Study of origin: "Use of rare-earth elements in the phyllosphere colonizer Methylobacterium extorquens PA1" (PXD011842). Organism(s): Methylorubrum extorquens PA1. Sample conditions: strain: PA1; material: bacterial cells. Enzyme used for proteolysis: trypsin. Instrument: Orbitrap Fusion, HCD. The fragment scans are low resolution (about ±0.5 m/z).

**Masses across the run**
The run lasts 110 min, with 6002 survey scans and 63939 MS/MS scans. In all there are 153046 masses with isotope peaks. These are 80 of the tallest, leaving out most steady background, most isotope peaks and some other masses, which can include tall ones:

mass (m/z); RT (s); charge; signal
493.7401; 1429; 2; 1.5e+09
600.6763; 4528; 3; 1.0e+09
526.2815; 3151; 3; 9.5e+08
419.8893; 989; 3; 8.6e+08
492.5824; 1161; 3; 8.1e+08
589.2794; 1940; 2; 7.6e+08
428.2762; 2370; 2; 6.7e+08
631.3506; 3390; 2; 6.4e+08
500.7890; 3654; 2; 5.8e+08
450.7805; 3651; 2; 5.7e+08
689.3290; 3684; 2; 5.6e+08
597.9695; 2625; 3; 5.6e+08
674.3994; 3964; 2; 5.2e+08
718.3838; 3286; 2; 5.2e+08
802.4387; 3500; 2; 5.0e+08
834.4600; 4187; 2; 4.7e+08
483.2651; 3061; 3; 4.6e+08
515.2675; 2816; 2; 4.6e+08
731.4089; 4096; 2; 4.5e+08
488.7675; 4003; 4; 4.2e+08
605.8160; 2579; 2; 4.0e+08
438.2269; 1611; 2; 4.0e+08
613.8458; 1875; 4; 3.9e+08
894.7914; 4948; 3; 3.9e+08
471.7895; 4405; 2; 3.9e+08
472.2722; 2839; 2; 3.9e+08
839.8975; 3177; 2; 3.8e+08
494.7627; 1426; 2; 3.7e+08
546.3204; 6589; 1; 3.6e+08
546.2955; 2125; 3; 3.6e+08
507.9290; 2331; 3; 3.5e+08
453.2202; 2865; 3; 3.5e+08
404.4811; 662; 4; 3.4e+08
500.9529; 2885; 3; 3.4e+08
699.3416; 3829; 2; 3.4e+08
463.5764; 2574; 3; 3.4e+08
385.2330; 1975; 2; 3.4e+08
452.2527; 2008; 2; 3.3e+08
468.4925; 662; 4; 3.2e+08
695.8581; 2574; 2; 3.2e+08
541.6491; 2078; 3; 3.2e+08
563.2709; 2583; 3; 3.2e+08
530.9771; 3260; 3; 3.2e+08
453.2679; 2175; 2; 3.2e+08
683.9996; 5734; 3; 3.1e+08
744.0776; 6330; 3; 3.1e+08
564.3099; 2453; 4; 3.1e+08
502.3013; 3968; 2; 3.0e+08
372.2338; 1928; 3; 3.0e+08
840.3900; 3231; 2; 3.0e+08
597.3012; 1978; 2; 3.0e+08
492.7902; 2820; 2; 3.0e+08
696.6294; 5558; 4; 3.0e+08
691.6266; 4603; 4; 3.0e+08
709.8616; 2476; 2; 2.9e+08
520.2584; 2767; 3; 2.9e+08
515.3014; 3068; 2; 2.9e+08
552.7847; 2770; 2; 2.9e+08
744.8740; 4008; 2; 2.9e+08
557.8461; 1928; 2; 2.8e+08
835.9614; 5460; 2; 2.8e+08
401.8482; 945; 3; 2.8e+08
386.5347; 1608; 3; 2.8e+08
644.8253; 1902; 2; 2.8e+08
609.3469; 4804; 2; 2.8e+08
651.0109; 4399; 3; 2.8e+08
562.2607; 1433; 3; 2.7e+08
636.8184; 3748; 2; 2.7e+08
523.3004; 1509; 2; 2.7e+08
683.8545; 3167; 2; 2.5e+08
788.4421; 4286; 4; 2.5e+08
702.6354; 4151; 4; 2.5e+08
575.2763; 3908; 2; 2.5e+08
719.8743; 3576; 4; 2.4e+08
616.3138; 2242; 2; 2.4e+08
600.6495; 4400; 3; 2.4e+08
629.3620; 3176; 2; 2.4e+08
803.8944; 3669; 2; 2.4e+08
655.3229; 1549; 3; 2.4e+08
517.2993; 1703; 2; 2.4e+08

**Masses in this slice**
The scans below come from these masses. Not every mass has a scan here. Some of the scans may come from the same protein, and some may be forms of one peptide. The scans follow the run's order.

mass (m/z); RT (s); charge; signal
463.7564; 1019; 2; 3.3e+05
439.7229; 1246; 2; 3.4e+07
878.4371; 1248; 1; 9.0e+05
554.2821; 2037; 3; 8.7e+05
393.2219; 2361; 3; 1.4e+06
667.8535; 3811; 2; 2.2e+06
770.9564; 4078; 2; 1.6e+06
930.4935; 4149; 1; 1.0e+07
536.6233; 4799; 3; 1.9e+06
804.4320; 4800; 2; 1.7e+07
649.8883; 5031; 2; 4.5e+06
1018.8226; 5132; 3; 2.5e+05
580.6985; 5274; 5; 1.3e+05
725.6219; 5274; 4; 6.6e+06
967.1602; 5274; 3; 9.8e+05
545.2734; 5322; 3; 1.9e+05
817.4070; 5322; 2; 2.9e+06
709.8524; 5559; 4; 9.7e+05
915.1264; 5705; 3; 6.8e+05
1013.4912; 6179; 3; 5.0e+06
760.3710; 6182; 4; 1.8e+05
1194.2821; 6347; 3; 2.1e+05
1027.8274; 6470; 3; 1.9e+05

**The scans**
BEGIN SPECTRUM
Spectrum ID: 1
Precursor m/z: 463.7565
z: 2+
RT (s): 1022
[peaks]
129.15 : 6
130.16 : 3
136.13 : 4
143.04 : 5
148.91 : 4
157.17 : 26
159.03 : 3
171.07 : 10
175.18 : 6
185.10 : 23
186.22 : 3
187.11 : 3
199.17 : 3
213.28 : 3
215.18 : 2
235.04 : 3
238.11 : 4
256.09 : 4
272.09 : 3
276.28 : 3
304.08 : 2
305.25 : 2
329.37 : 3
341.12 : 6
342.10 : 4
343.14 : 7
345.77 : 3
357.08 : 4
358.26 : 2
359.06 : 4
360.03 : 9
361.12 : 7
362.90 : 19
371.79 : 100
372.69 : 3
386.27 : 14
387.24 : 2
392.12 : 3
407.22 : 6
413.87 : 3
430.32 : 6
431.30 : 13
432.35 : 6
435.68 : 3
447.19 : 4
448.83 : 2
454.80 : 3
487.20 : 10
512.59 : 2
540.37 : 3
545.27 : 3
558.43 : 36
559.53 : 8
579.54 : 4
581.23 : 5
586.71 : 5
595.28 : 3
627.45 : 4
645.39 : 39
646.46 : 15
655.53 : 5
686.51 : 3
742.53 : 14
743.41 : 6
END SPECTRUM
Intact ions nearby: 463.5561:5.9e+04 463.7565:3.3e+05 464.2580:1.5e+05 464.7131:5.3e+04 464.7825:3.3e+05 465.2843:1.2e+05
Peptide call: LAPSATPNR
Probability correct: 0.99
Other contenders: none
Annotated peaks: 157.17 a(2) or y(1)-H2O, 175.18 y(1), 185.10 b(2), 362.90 y(7)-H2O++, 371.79 y(7)++, 386.27 y(3), 387.24 y(3) isotope, 487.20 y(4), 540.37 y(5)-H2O, 558.43 y(5), 559.53 y(5) isotope, 627.45 y(6)-H2O, 645.39 y(6), 646.46 y(6) isotope, 742.53 y(7), 743.41 y(7) isotope

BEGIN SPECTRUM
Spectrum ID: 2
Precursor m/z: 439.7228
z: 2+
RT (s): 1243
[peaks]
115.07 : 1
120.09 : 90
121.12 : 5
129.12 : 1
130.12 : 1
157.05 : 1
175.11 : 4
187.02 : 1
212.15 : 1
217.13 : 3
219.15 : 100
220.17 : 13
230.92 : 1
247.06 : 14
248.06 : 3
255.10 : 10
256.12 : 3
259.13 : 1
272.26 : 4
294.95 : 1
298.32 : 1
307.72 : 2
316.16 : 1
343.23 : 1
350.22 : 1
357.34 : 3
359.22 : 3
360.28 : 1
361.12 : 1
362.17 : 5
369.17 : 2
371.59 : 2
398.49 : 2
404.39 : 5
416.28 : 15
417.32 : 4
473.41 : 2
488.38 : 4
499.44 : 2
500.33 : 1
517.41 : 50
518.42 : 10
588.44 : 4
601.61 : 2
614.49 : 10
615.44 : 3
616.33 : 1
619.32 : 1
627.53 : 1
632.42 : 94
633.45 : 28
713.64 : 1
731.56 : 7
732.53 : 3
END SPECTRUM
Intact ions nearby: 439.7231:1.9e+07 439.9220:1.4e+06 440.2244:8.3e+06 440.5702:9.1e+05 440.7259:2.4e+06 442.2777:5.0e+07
Peptide call: FVDTGSPR
Probability correct: 0.99
Other contenders: none
Annotated peaks: 175.11 y(1), 219.15 a(2), 247.06 b(2), 255.10 y(2)-NH3, 272.26 y(2), 359.22 y(3), 362.17 b(3), 416.28 y(4), 417.32 y(4) isotope, 499.44 y(5)-H2O, 517.41 y(5), 518.42 y(5) isotope, 614.49 y(6)-H2O, 632.42 y(6), 633.45 y(6) isotope, 731.56 y(7), 732.53 y(7) isotope

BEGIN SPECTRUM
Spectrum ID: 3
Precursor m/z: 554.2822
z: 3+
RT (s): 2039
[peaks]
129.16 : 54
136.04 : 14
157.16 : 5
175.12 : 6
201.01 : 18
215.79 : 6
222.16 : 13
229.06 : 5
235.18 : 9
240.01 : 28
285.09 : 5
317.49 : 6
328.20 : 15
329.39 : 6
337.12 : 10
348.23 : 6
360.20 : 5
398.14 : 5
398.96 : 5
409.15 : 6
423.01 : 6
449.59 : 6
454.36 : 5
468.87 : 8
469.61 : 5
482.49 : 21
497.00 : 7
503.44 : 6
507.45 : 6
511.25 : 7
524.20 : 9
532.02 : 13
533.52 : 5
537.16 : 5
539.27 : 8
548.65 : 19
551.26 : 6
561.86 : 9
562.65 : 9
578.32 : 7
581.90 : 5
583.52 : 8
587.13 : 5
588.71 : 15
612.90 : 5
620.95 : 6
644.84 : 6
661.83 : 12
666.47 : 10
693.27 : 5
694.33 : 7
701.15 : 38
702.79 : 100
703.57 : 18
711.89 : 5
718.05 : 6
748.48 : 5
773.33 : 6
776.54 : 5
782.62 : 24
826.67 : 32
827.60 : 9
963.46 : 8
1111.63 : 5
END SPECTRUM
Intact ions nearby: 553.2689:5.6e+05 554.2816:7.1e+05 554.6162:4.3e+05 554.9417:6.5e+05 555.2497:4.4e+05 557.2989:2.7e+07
Peptide call: EKPMVIHC(cam)YAGISR
Probability correct: 0.99
Other contenders: none
Annotated peaks: 136.04 Imm-Y, 157.16 y(1)-H2O, 175.12 y(1), 240.01 b(2)-H2O, 337.12 b(3)-H2O, 482.49 y(8)++, 503.44 y(5), 539.27 y(9)++, 548.65 p-H2O+++, 588.71 y(10)++, 666.47 y(6), 702.79 y(12)++, 826.67 y(7), 827.60 y(7) isotope, 963.46 y(8)

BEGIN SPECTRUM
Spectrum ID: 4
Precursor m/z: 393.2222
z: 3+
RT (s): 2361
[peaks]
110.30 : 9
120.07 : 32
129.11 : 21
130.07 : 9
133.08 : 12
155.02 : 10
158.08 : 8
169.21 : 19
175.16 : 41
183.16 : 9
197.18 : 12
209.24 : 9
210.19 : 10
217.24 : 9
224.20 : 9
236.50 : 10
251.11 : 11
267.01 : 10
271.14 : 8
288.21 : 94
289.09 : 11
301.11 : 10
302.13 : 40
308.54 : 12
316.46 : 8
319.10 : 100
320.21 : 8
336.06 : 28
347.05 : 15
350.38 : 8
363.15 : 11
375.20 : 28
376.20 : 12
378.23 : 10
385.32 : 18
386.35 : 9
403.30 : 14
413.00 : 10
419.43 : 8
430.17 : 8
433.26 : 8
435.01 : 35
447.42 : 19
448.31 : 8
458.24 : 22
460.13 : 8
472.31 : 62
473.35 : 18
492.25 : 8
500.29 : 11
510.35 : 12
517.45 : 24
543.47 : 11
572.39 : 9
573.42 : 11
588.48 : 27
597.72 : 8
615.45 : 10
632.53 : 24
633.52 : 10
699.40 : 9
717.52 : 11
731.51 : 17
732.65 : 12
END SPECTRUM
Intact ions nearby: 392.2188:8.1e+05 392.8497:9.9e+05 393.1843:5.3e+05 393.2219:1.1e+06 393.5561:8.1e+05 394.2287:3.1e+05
Peptide call: PVIHVC(cam)PLSR
Probability correct: 0.99
Other contenders: none
Annotated peaks: 110.30 Imm-H, 158.08 y(1)-NH3, 169.21 a(2), 175.16 y(1), 197.18 b(2), 224.20 b(4)++, 375.20 y(3), 435.01 y(7)++, 447.42 b(4), 472.31 y(4), 473.35 y(4) isotope, 731.51 y(6)

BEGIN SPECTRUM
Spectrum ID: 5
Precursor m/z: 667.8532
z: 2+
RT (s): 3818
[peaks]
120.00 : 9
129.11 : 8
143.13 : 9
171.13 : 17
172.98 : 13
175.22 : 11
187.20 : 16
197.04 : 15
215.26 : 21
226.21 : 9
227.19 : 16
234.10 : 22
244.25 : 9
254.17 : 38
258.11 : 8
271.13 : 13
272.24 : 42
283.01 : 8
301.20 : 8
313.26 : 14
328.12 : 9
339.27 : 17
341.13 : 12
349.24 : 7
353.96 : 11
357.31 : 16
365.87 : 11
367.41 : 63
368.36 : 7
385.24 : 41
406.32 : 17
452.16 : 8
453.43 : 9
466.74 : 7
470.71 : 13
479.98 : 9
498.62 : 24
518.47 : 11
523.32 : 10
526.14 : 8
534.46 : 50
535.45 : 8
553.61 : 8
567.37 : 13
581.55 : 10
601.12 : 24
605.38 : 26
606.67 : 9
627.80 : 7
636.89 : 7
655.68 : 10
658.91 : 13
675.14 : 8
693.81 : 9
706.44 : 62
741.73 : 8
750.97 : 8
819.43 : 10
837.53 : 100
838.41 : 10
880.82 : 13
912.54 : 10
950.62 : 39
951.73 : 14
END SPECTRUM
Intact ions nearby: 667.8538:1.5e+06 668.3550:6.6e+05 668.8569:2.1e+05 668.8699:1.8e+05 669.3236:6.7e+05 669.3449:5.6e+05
Peptide call: GLTLIMTAGAGDSK
Probability correct: 0.99
Other contenders: none
Annotated peaks: 129.11 y(1)-H2O, 143.13 a(2), 171.13 b(2), 234.10 y(2), 244.25 a(3), 254.17 b(3)-H2O, 272.24 b(3), 349.24 y(3), 353.96 y(8)++, 357.31 a(4), 367.41 b(4)-H2O, 368.36 b(4)-H2O isotope, 385.24 b(4), 406.32 y(4), 466.74 y(10)-H2O++, 498.62 b(5), 534.46 y(6), 535.45 y(6) isotope, 605.38 y(7), 658.91 p-H2O++, 706.44 y(8), 819.43 y(9)-H2O, 837.53 y(9), 838.41 y(9) isotope, 950.62 y(10), 951.73 y(10) isotope

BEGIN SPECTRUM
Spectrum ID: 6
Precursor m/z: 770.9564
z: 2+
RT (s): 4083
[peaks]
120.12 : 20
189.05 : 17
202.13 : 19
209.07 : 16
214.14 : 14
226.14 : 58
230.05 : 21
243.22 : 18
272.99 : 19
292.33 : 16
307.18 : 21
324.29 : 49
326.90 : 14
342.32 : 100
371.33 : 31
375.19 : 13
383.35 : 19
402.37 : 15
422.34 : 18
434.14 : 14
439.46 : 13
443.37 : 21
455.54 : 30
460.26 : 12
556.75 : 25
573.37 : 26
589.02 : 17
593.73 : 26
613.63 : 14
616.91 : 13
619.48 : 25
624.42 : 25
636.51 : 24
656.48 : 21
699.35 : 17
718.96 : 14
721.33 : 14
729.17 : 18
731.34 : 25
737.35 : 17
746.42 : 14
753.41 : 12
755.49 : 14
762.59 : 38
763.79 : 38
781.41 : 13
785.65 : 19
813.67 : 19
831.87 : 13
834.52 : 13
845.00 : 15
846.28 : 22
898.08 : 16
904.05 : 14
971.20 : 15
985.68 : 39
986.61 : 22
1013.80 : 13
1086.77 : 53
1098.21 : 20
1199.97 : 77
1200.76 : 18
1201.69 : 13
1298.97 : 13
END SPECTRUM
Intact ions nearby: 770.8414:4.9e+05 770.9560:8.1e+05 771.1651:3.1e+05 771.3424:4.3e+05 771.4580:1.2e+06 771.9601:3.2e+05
Peptide call: NKVITAEEAIALIR
Probability correct: 0.90
Other contenders: none
Annotated peaks: 226.14 b(2)-NH3, 243.22 b(2), 324.29 b(3)-H2O, 342.32 b(3), 383.35 y(3)-H2O, 455.54 b(4), 656.48 y(6), 785.65 y(7), 985.68 y(9), 986.61 y(9) isotope, 1086.77 y(10), 1199.97 y(11), 1298.97 y(12)

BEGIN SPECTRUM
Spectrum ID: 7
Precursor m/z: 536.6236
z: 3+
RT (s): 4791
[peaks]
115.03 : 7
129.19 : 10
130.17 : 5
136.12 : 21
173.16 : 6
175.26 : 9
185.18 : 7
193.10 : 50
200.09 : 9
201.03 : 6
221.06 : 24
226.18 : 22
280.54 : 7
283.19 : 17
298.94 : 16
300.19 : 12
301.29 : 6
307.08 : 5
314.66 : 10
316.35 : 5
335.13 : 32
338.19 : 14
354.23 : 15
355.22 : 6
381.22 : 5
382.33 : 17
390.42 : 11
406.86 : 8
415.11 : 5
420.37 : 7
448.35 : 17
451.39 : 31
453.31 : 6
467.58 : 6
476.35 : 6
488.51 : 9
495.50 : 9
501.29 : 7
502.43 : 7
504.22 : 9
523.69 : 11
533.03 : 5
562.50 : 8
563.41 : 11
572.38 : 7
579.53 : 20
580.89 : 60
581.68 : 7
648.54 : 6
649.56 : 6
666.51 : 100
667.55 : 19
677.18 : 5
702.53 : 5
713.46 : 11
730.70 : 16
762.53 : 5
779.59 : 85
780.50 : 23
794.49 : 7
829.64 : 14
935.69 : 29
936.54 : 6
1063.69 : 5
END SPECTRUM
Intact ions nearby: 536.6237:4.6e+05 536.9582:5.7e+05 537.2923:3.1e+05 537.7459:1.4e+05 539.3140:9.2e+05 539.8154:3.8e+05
Peptide call: GYNLPQGVISQLYR
Probability correct: 0.99
Other contenders: none
Annotated peaks: 136.12 Imm-Y, 175.26 y(1), 193.10 a(2), 221.06 b(2), 226.18 y(3)++, 335.13 b(3), 338.19 y(2), 390.42 y(6)++, 420.37 a(4), 448.35 b(4), 451.39 y(3), 562.50 y(4)-NH3, 579.53 y(4) or b(11)++, 580.89 y(10)++, 648.54 y(5)-H2O, 666.51 y(5), 667.55 y(5) isotope, 730.70 b(7), 762.53 y(6)-NH3, 779.59 y(6), 780.50 y(6) isotope, 829.64 b(8), 935.69 y(8), 936.54 y(8) isotope, 1063.69 y(9)

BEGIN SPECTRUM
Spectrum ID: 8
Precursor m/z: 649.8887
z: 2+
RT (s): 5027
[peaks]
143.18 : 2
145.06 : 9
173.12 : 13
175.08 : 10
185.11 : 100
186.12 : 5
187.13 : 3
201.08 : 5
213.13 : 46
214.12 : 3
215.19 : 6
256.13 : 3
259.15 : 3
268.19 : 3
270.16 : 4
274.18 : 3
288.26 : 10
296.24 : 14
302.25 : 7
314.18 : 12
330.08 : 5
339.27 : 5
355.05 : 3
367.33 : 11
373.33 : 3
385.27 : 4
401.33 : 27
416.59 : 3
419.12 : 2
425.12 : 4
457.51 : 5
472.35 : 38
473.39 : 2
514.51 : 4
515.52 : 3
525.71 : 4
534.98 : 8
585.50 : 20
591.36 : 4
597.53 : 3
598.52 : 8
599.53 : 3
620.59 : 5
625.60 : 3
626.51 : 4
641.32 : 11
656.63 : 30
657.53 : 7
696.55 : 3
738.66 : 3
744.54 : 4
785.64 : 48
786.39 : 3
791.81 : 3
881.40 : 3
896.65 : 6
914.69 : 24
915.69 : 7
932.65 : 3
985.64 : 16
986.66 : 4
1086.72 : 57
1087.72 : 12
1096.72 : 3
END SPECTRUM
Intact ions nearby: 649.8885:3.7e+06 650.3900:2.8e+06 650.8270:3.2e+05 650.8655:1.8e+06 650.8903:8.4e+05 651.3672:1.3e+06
Compared with scan 6, the neutral mass is about 242.14 Da lighter. Shared peaks include that scan's y(6), y(7), y(9) and y(10). Moved by the same mass: that scan's b(4) to 213.13 (b(2) here).
Peptide call: VITAEEAIALIR
Probability correct: 0.99
Other contenders: none
Annotated peaks: 175.08 y(1), 185.11 a(2), 213.13 b(2), 270.16 y(2)-H2O, 288.26 y(2), 296.24 b(3)-H2O, 314.18 b(3), 367.33 b(4)-H2O, 385.27 b(4), 401.33 y(3), 472.35 y(4), 473.39 y(4) isotope, 514.51 b(5), 534.98 y(10)-H2O++, 585.50 y(5), 656.63 y(6), 657.53 y(6) isotope, 696.55 b(7)-H2O, 785.64 y(7), 896.65 y(8)-H2O, 914.69 y(8), 915.69 y(8) isotope, 985.64 y(9), 986.66 y(9) isotope, 1086.72 y(10), 1087.72 y(10) isotope, 1096.72 a(11)

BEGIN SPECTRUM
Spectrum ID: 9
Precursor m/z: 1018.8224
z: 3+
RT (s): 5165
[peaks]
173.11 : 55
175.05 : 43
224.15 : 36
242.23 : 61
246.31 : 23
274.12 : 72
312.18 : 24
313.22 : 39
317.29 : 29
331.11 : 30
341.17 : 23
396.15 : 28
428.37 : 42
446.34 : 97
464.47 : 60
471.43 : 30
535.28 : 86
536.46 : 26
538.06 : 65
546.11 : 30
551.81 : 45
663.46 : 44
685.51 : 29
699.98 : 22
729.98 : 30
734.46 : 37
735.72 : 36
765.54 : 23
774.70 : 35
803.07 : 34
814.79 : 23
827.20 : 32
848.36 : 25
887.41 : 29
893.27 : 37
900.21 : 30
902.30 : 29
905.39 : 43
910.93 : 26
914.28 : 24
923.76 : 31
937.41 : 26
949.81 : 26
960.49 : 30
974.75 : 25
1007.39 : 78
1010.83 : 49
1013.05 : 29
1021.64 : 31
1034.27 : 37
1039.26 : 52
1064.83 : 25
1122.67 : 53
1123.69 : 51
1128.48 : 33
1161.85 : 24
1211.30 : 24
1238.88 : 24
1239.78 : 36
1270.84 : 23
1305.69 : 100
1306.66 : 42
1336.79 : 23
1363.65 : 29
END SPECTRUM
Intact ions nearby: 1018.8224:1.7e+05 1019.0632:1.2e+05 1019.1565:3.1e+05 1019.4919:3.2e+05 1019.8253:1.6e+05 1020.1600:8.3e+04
Peptide call: ATSADPSGNLSFEKEALTLDC(cam)LAQAM(ox)AAR
Probability correct: 0.99
Other contenders: none
Annotated peaks: 173.11 b(2), 175.05 y(1), 242.23 b(3)-H2O, 246.31 y(2), 313.22 b(4)-H2O, 317.29 y(3), 331.11 b(4), 446.34 b(5) or y(4)-H2O, 464.47 y(4), 535.28 y(5), 536.46 y(5) isotope, 663.46 y(6), 685.51 y(18)+++, 734.46 y(7), 910.93 b(18)++, 914.28 b(10), 1007.39 y(9), 1013.05 p-H2O+++, 1122.67 y(10), 1336.79 y(12)

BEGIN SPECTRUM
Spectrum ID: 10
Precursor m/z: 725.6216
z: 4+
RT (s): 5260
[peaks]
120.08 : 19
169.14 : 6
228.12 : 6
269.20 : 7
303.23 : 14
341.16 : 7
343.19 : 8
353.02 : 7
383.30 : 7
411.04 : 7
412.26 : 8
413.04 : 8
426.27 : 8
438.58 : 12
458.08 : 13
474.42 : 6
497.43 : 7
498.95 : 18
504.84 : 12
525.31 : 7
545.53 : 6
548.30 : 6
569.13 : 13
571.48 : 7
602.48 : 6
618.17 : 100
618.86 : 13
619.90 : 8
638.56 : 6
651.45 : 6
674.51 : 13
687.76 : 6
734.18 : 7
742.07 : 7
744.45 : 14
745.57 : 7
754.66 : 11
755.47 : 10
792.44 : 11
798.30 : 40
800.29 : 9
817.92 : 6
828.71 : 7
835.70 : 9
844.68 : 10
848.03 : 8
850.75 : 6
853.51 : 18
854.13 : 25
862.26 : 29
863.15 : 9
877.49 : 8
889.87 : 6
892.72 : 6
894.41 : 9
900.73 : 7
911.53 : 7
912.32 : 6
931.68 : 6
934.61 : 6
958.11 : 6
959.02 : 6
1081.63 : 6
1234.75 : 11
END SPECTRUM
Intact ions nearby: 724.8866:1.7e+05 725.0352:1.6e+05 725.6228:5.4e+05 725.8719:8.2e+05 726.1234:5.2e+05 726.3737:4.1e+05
Peptide call: ENDVLTTTGFVQSC(cam)IPEALHAALEKR
Probability correct: 0.99
Other contenders: none
Annotated peaks: 120.08 Imm-F, 303.23 y(2), 341.16 b(3)-H2O, 458.08 b(4), 504.84 y(9)++, 545.53 y(4), 569.13 y(15)-H2O+++ or y(10)++, 571.48 b(5), 618.17 y(11)++, 674.51 y(12)++, 754.66 y(13)++, 798.30 y(14)++, 862.26 y(15)++, 911.53 y(16)++, 1234.75 y(11) or b(23)++

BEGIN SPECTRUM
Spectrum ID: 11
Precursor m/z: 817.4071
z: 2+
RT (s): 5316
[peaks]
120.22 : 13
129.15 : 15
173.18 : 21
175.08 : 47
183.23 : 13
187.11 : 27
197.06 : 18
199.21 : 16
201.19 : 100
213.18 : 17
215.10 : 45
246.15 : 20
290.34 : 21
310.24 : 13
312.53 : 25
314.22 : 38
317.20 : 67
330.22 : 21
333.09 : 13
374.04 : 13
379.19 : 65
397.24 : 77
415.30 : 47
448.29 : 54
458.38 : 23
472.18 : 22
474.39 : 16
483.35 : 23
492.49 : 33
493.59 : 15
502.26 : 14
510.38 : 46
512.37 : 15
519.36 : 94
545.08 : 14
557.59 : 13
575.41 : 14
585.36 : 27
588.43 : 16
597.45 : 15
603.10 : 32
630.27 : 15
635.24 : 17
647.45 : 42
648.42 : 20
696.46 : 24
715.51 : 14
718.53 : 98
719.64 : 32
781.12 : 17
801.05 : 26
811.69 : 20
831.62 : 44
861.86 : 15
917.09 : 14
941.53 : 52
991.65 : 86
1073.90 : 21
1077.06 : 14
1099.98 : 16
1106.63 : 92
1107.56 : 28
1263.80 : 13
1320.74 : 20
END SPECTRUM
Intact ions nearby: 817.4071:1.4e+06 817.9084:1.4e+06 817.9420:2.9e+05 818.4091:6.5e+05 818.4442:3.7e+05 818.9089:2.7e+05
Compared with scan 9, the neutral mass is about 1420.65 Da lighter. The peaks in common include that scan's y(1), y(2) and y(3).
Peptide call: EALTLDC(cam)LAQAMAAR
Probability correct: 0.99
Other contenders: none
Annotated peaks: 173.18 a(2), 175.08 y(1), 183.23 b(2)-H2O, 201.19 b(2), 246.15 y(2), 314.22 b(3), 317.20 y(3), 397.24 b(4)-H2O, 415.30 b(4), 448.29 y(4), 502.26 y(5)-NH3, 510.38 b(5)-H2O, 519.36 y(5), 647.45 y(6), 648.42 y(6) isotope, 718.53 y(7), 719.64 y(7) isotope, 831.62 y(8), 991.65 y(9), 1106.63 y(10), 1107.56 y(10) isotope, 1320.74 y(12)

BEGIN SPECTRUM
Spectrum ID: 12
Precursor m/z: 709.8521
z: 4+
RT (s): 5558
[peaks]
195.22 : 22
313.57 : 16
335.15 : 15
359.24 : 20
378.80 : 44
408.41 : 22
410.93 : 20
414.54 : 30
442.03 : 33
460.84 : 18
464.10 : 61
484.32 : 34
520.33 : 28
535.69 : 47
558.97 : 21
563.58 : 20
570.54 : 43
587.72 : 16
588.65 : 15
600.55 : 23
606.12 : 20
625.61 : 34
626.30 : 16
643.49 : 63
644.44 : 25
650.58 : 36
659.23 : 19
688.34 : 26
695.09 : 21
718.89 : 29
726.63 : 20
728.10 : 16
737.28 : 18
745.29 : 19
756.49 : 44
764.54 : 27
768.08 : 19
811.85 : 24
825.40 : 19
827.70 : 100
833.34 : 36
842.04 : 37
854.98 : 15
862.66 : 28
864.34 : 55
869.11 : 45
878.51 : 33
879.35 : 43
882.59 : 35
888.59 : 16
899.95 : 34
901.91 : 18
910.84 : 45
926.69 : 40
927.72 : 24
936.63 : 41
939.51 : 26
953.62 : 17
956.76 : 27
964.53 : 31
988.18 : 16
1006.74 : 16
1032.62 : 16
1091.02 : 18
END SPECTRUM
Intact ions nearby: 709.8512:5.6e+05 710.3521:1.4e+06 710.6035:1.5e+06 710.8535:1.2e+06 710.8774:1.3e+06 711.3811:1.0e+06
Peptide call: unassigned

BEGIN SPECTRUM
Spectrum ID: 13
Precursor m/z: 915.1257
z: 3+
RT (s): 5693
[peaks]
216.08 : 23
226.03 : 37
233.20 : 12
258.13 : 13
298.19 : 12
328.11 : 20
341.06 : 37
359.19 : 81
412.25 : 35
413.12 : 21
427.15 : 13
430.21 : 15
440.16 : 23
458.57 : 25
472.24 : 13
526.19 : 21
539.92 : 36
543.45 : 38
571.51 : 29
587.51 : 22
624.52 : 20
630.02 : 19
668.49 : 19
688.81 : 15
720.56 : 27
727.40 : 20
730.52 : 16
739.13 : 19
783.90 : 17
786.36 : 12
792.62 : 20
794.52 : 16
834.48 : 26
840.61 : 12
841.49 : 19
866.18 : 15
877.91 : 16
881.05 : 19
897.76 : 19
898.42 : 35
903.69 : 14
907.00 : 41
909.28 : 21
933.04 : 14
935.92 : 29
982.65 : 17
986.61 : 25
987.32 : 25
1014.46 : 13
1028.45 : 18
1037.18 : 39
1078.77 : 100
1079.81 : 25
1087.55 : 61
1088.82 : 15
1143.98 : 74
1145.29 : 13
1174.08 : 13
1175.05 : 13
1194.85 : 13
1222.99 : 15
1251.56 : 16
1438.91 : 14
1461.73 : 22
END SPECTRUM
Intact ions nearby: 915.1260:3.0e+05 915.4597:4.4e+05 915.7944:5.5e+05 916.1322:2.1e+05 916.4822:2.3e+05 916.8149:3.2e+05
Against scan 10, the neutral mass is about 156.10 Da lighter. The peaks in common include scan 10's b(4) and b(5). Shifted by that mass, divided by the ion's charge: scan 10's y(9)++ to 427.15 (y(8)++ here).
Peptide call: ENDVLTTTGFVQSC(cam)IPEALHAALEK
Probability correct: 0.90
Other contenders: none
Annotated peaks: 359.19 b(3), 427.15 y(8)++, 458.57 b(4), 539.92 y(10)++ or b(10)++, 543.45 a(5), 571.51 b(5), 668.49 y(6), 903.69 a(9), 907.00 y(16)++, 935.92 y(17)++, 1078.77 y(10) or b(10), 1087.55 y(20)++, 1143.98 y(21)++, 1438.91 y(13)

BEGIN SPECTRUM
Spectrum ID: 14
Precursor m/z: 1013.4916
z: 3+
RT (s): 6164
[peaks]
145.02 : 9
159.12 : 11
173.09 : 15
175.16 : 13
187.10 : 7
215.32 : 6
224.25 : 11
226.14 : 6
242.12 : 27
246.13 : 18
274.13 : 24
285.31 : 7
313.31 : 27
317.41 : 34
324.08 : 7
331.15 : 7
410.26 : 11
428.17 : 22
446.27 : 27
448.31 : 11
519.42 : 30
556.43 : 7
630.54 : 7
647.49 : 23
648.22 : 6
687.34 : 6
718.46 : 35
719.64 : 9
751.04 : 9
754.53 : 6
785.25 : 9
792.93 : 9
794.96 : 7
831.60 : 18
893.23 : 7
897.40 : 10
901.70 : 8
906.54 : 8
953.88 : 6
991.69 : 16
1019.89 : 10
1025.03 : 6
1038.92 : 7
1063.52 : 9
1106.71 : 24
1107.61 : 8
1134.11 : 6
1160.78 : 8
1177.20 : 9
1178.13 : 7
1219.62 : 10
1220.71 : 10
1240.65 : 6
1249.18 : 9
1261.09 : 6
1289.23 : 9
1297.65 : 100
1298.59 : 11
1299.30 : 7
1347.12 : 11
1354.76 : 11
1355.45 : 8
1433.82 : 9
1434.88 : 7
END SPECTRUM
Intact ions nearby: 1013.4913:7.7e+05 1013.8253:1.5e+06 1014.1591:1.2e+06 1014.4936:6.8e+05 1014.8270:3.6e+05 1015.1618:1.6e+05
Against scan 9, this peptide measures about 15.99 Da lighter. The peaks in common include that scan's b(2), b(4), y(1), y(2) and y(3). Moved by the same mass: scan 9's y(4) to 448.31, y(5) to 519.42, y(6) to 647.49, y(7) to 718.46, y(9) to 991.69.
Peptide call: ATSADPSGNLSFEKEALTLDC(cam)LAQAMAAR
Probability correct: 0.99
Other contenders: none
Annotated peaks: 159.12 y(3)++, 173.09 b(2), 175.16 y(1), 242.12 b(3)-H2O, 246.13 y(2), 313.31 b(4)-H2O, 317.41 y(3), 331.15 b(4), 428.17 b(5)-H2O, 446.27 b(5), 448.31 y(4), 519.42 y(5), 647.49 y(6), 687.34 b(8), 718.46 y(7), 719.64 y(7) isotope, 831.60 y(8), 897.40 b(10)-NH3, 901.70 b(18)-H2O++, 991.69 y(9), 1019.89 y(18)++, 1106.71 y(10), 1107.61 y(10) isotope, 1219.62 y(11), 1220.71 y(11) isotope, 1354.76 y(25)++, 1433.82 y(13), 1434.88 y(13) isotope

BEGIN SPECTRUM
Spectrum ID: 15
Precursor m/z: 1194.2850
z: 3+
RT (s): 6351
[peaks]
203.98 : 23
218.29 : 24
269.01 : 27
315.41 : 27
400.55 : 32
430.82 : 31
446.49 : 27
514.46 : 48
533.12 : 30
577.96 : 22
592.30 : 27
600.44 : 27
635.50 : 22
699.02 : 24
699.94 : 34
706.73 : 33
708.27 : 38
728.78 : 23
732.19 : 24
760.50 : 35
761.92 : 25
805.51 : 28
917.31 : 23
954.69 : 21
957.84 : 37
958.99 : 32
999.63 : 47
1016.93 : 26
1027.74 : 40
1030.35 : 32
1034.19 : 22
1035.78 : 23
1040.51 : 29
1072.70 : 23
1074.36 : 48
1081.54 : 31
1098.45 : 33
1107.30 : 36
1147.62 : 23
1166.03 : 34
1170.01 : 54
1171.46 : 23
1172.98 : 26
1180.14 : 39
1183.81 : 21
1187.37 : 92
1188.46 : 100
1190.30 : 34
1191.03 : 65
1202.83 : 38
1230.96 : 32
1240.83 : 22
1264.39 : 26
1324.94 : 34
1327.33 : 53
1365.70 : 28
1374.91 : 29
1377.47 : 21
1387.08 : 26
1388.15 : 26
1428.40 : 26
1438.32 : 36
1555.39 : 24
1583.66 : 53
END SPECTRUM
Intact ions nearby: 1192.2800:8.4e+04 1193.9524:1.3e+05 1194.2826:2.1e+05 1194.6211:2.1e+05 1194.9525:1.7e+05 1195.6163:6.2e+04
Peptide call: no reliable match

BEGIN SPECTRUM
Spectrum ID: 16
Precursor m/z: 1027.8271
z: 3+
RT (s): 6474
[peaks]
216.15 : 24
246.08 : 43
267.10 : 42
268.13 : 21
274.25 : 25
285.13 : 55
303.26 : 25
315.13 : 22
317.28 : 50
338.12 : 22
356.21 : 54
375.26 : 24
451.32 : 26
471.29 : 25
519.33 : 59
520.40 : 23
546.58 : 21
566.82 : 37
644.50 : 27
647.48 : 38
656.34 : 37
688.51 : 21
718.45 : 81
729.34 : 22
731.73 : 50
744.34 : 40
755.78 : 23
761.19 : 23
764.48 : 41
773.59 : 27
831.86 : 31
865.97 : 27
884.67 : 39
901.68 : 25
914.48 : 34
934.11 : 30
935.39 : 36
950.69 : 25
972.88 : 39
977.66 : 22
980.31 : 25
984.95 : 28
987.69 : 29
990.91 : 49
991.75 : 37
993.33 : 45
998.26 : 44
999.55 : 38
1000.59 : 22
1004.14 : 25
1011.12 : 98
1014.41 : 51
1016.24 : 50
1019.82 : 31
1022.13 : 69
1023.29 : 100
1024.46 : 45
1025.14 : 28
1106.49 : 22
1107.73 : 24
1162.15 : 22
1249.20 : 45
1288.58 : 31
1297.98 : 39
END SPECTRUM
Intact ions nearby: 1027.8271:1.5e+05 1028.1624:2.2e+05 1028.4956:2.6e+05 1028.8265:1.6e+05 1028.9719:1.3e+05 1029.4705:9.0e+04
Peptide call: (carb)-ATSADPSGNLSFEKEALTLDC(cam)LAQAMAAR
Probability correct: 0.35
Other contenders: none of these (confidence 0.65)
Annotated peaks: 216.15 b(2), 246.08 y(2), 303.26 b(3), 317.28 y(3), 356.21 b(4)-H2O, 471.29 b(5)-H2O, 519.33 y(5), 520.40 y(5) isotope, 647.48 y(6), 718.45 y(7), 1019.82 y(18)++, 1022.13 p-H2O+++, 1106.49 y(10)

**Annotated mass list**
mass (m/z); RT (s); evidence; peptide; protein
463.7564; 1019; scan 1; LAPSATPNR; Protein tyrosine phosphatase (A0AAX3WD42)
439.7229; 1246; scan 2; FVDTGSPR; Acyl CoA:acetate/3-ketoacid CoA transferase (A0A1P8QV87)
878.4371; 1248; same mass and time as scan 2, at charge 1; FVDTGSPR; Acyl CoA:acetate/3-ketoacid CoA transferase (A0A1P8QV87)
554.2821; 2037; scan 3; EKPMVIHC(cam)YAGISR; Protein tyrosine phosphatase (A0AAX3WD42)
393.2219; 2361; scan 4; PVIHVC(cam)PLSR; Protein tyrosine phosphatase (A0AAX3WD42)
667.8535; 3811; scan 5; GLTLIMTAGAGDSK; Acyl CoA:acetate/3-ketoacid CoA transferase (A0A1P8QV87)
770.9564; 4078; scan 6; NKVITAEEAIALIR; Acyl CoA:acetate/3-ketoacid CoA transferase (A0A1P8QV87)
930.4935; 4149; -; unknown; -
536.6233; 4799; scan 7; GYNLPQGVISQLYR; Acyl CoA:acetate/3-ketoacid CoA transferase (A0A1P8QV87)
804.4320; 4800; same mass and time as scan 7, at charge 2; GYNLPQGVISQLYR; Acyl CoA:acetate/3-ketoacid CoA transferase (A0A1P8QV87)
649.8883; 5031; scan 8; VITAEEAIALIR; Acyl CoA:acetate/3-ketoacid CoA transferase (A0A1P8QV87)
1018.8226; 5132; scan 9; ATSADPSGNLSFEKEALTLDC(cam)LAQAM(ox)AAR; Acyl CoA:acetate/3-ketoacid CoA transferase (A0A1P8QV87)
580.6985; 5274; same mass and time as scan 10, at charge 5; ENDVLTTTGFVQSC(cam)IPEALHAALEKR; Acyl CoA:acetate/3-ketoacid CoA transferase (A0A1P8QV87)
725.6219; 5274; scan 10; ENDVLTTTGFVQSC(cam)IPEALHAALEKR; Acyl CoA:acetate/3-ketoacid CoA transferase (A0A1P8QV87)
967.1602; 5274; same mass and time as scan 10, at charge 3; ENDVLTTTGFVQSC(cam)IPEALHAALEKR; Acyl CoA:acetate/3-ketoacid CoA transferase (A0A1P8QV87)
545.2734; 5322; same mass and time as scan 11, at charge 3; EALTLDC(cam)LAQAMAAR; Acyl CoA:acetate/3-ketoacid CoA transferase (A0A1P8QV87)
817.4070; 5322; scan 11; EALTLDC(cam)LAQAMAAR; Acyl CoA:acetate/3-ketoacid CoA transferase (A0A1P8QV87)
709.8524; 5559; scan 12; unknown; -
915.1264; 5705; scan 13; ENDVLTTTGFVQSC(cam)IPEALHAALEK; Acyl CoA:acetate/3-ketoacid CoA transferase (A0A1P8QV87)
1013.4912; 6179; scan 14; ATSADPSGNLSFEKEALTLDC(cam)LAQAMAAR; Acyl CoA:acetate/3-ketoacid CoA transferase (A0A1P8QV87)
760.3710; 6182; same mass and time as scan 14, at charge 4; ATSADPSGNLSFEKEALTLDC(cam)LAQAMAAR; Acyl CoA:acetate/3-ketoacid CoA transferase (A0A1P8QV87)
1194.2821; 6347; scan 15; unknown; -
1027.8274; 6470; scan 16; (carb)-ATSADPSGNLSFEKEALTLDC(cam)LAQAMAAR (only a guess); Acyl CoA:acetate/3-ketoacid CoA transferase (A0A1P8QV87), if the peptide is right

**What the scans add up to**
- Scans 1, 3 and 4: 3 peptides of Protein tyrosine phosphatase (KEC54_24100, A0AAX3WD42, Methylorubrum extorquens). These scans cover residues 2-11, 81-94 and 122-130 of its 170 residues.
- Scans 2, 5, 6, 7, 8, 9, 10, 11, 13 and 14: 9 peptides of Acyl CoA:acetate/3-ketoacid CoA transferase (KEC54_11815, A0A1P8QV87, Methylorubrum extorquens). These scans cover residues 4-65, 103-116 and 178-206 of its 660 residues. Scan 16 may belong here too.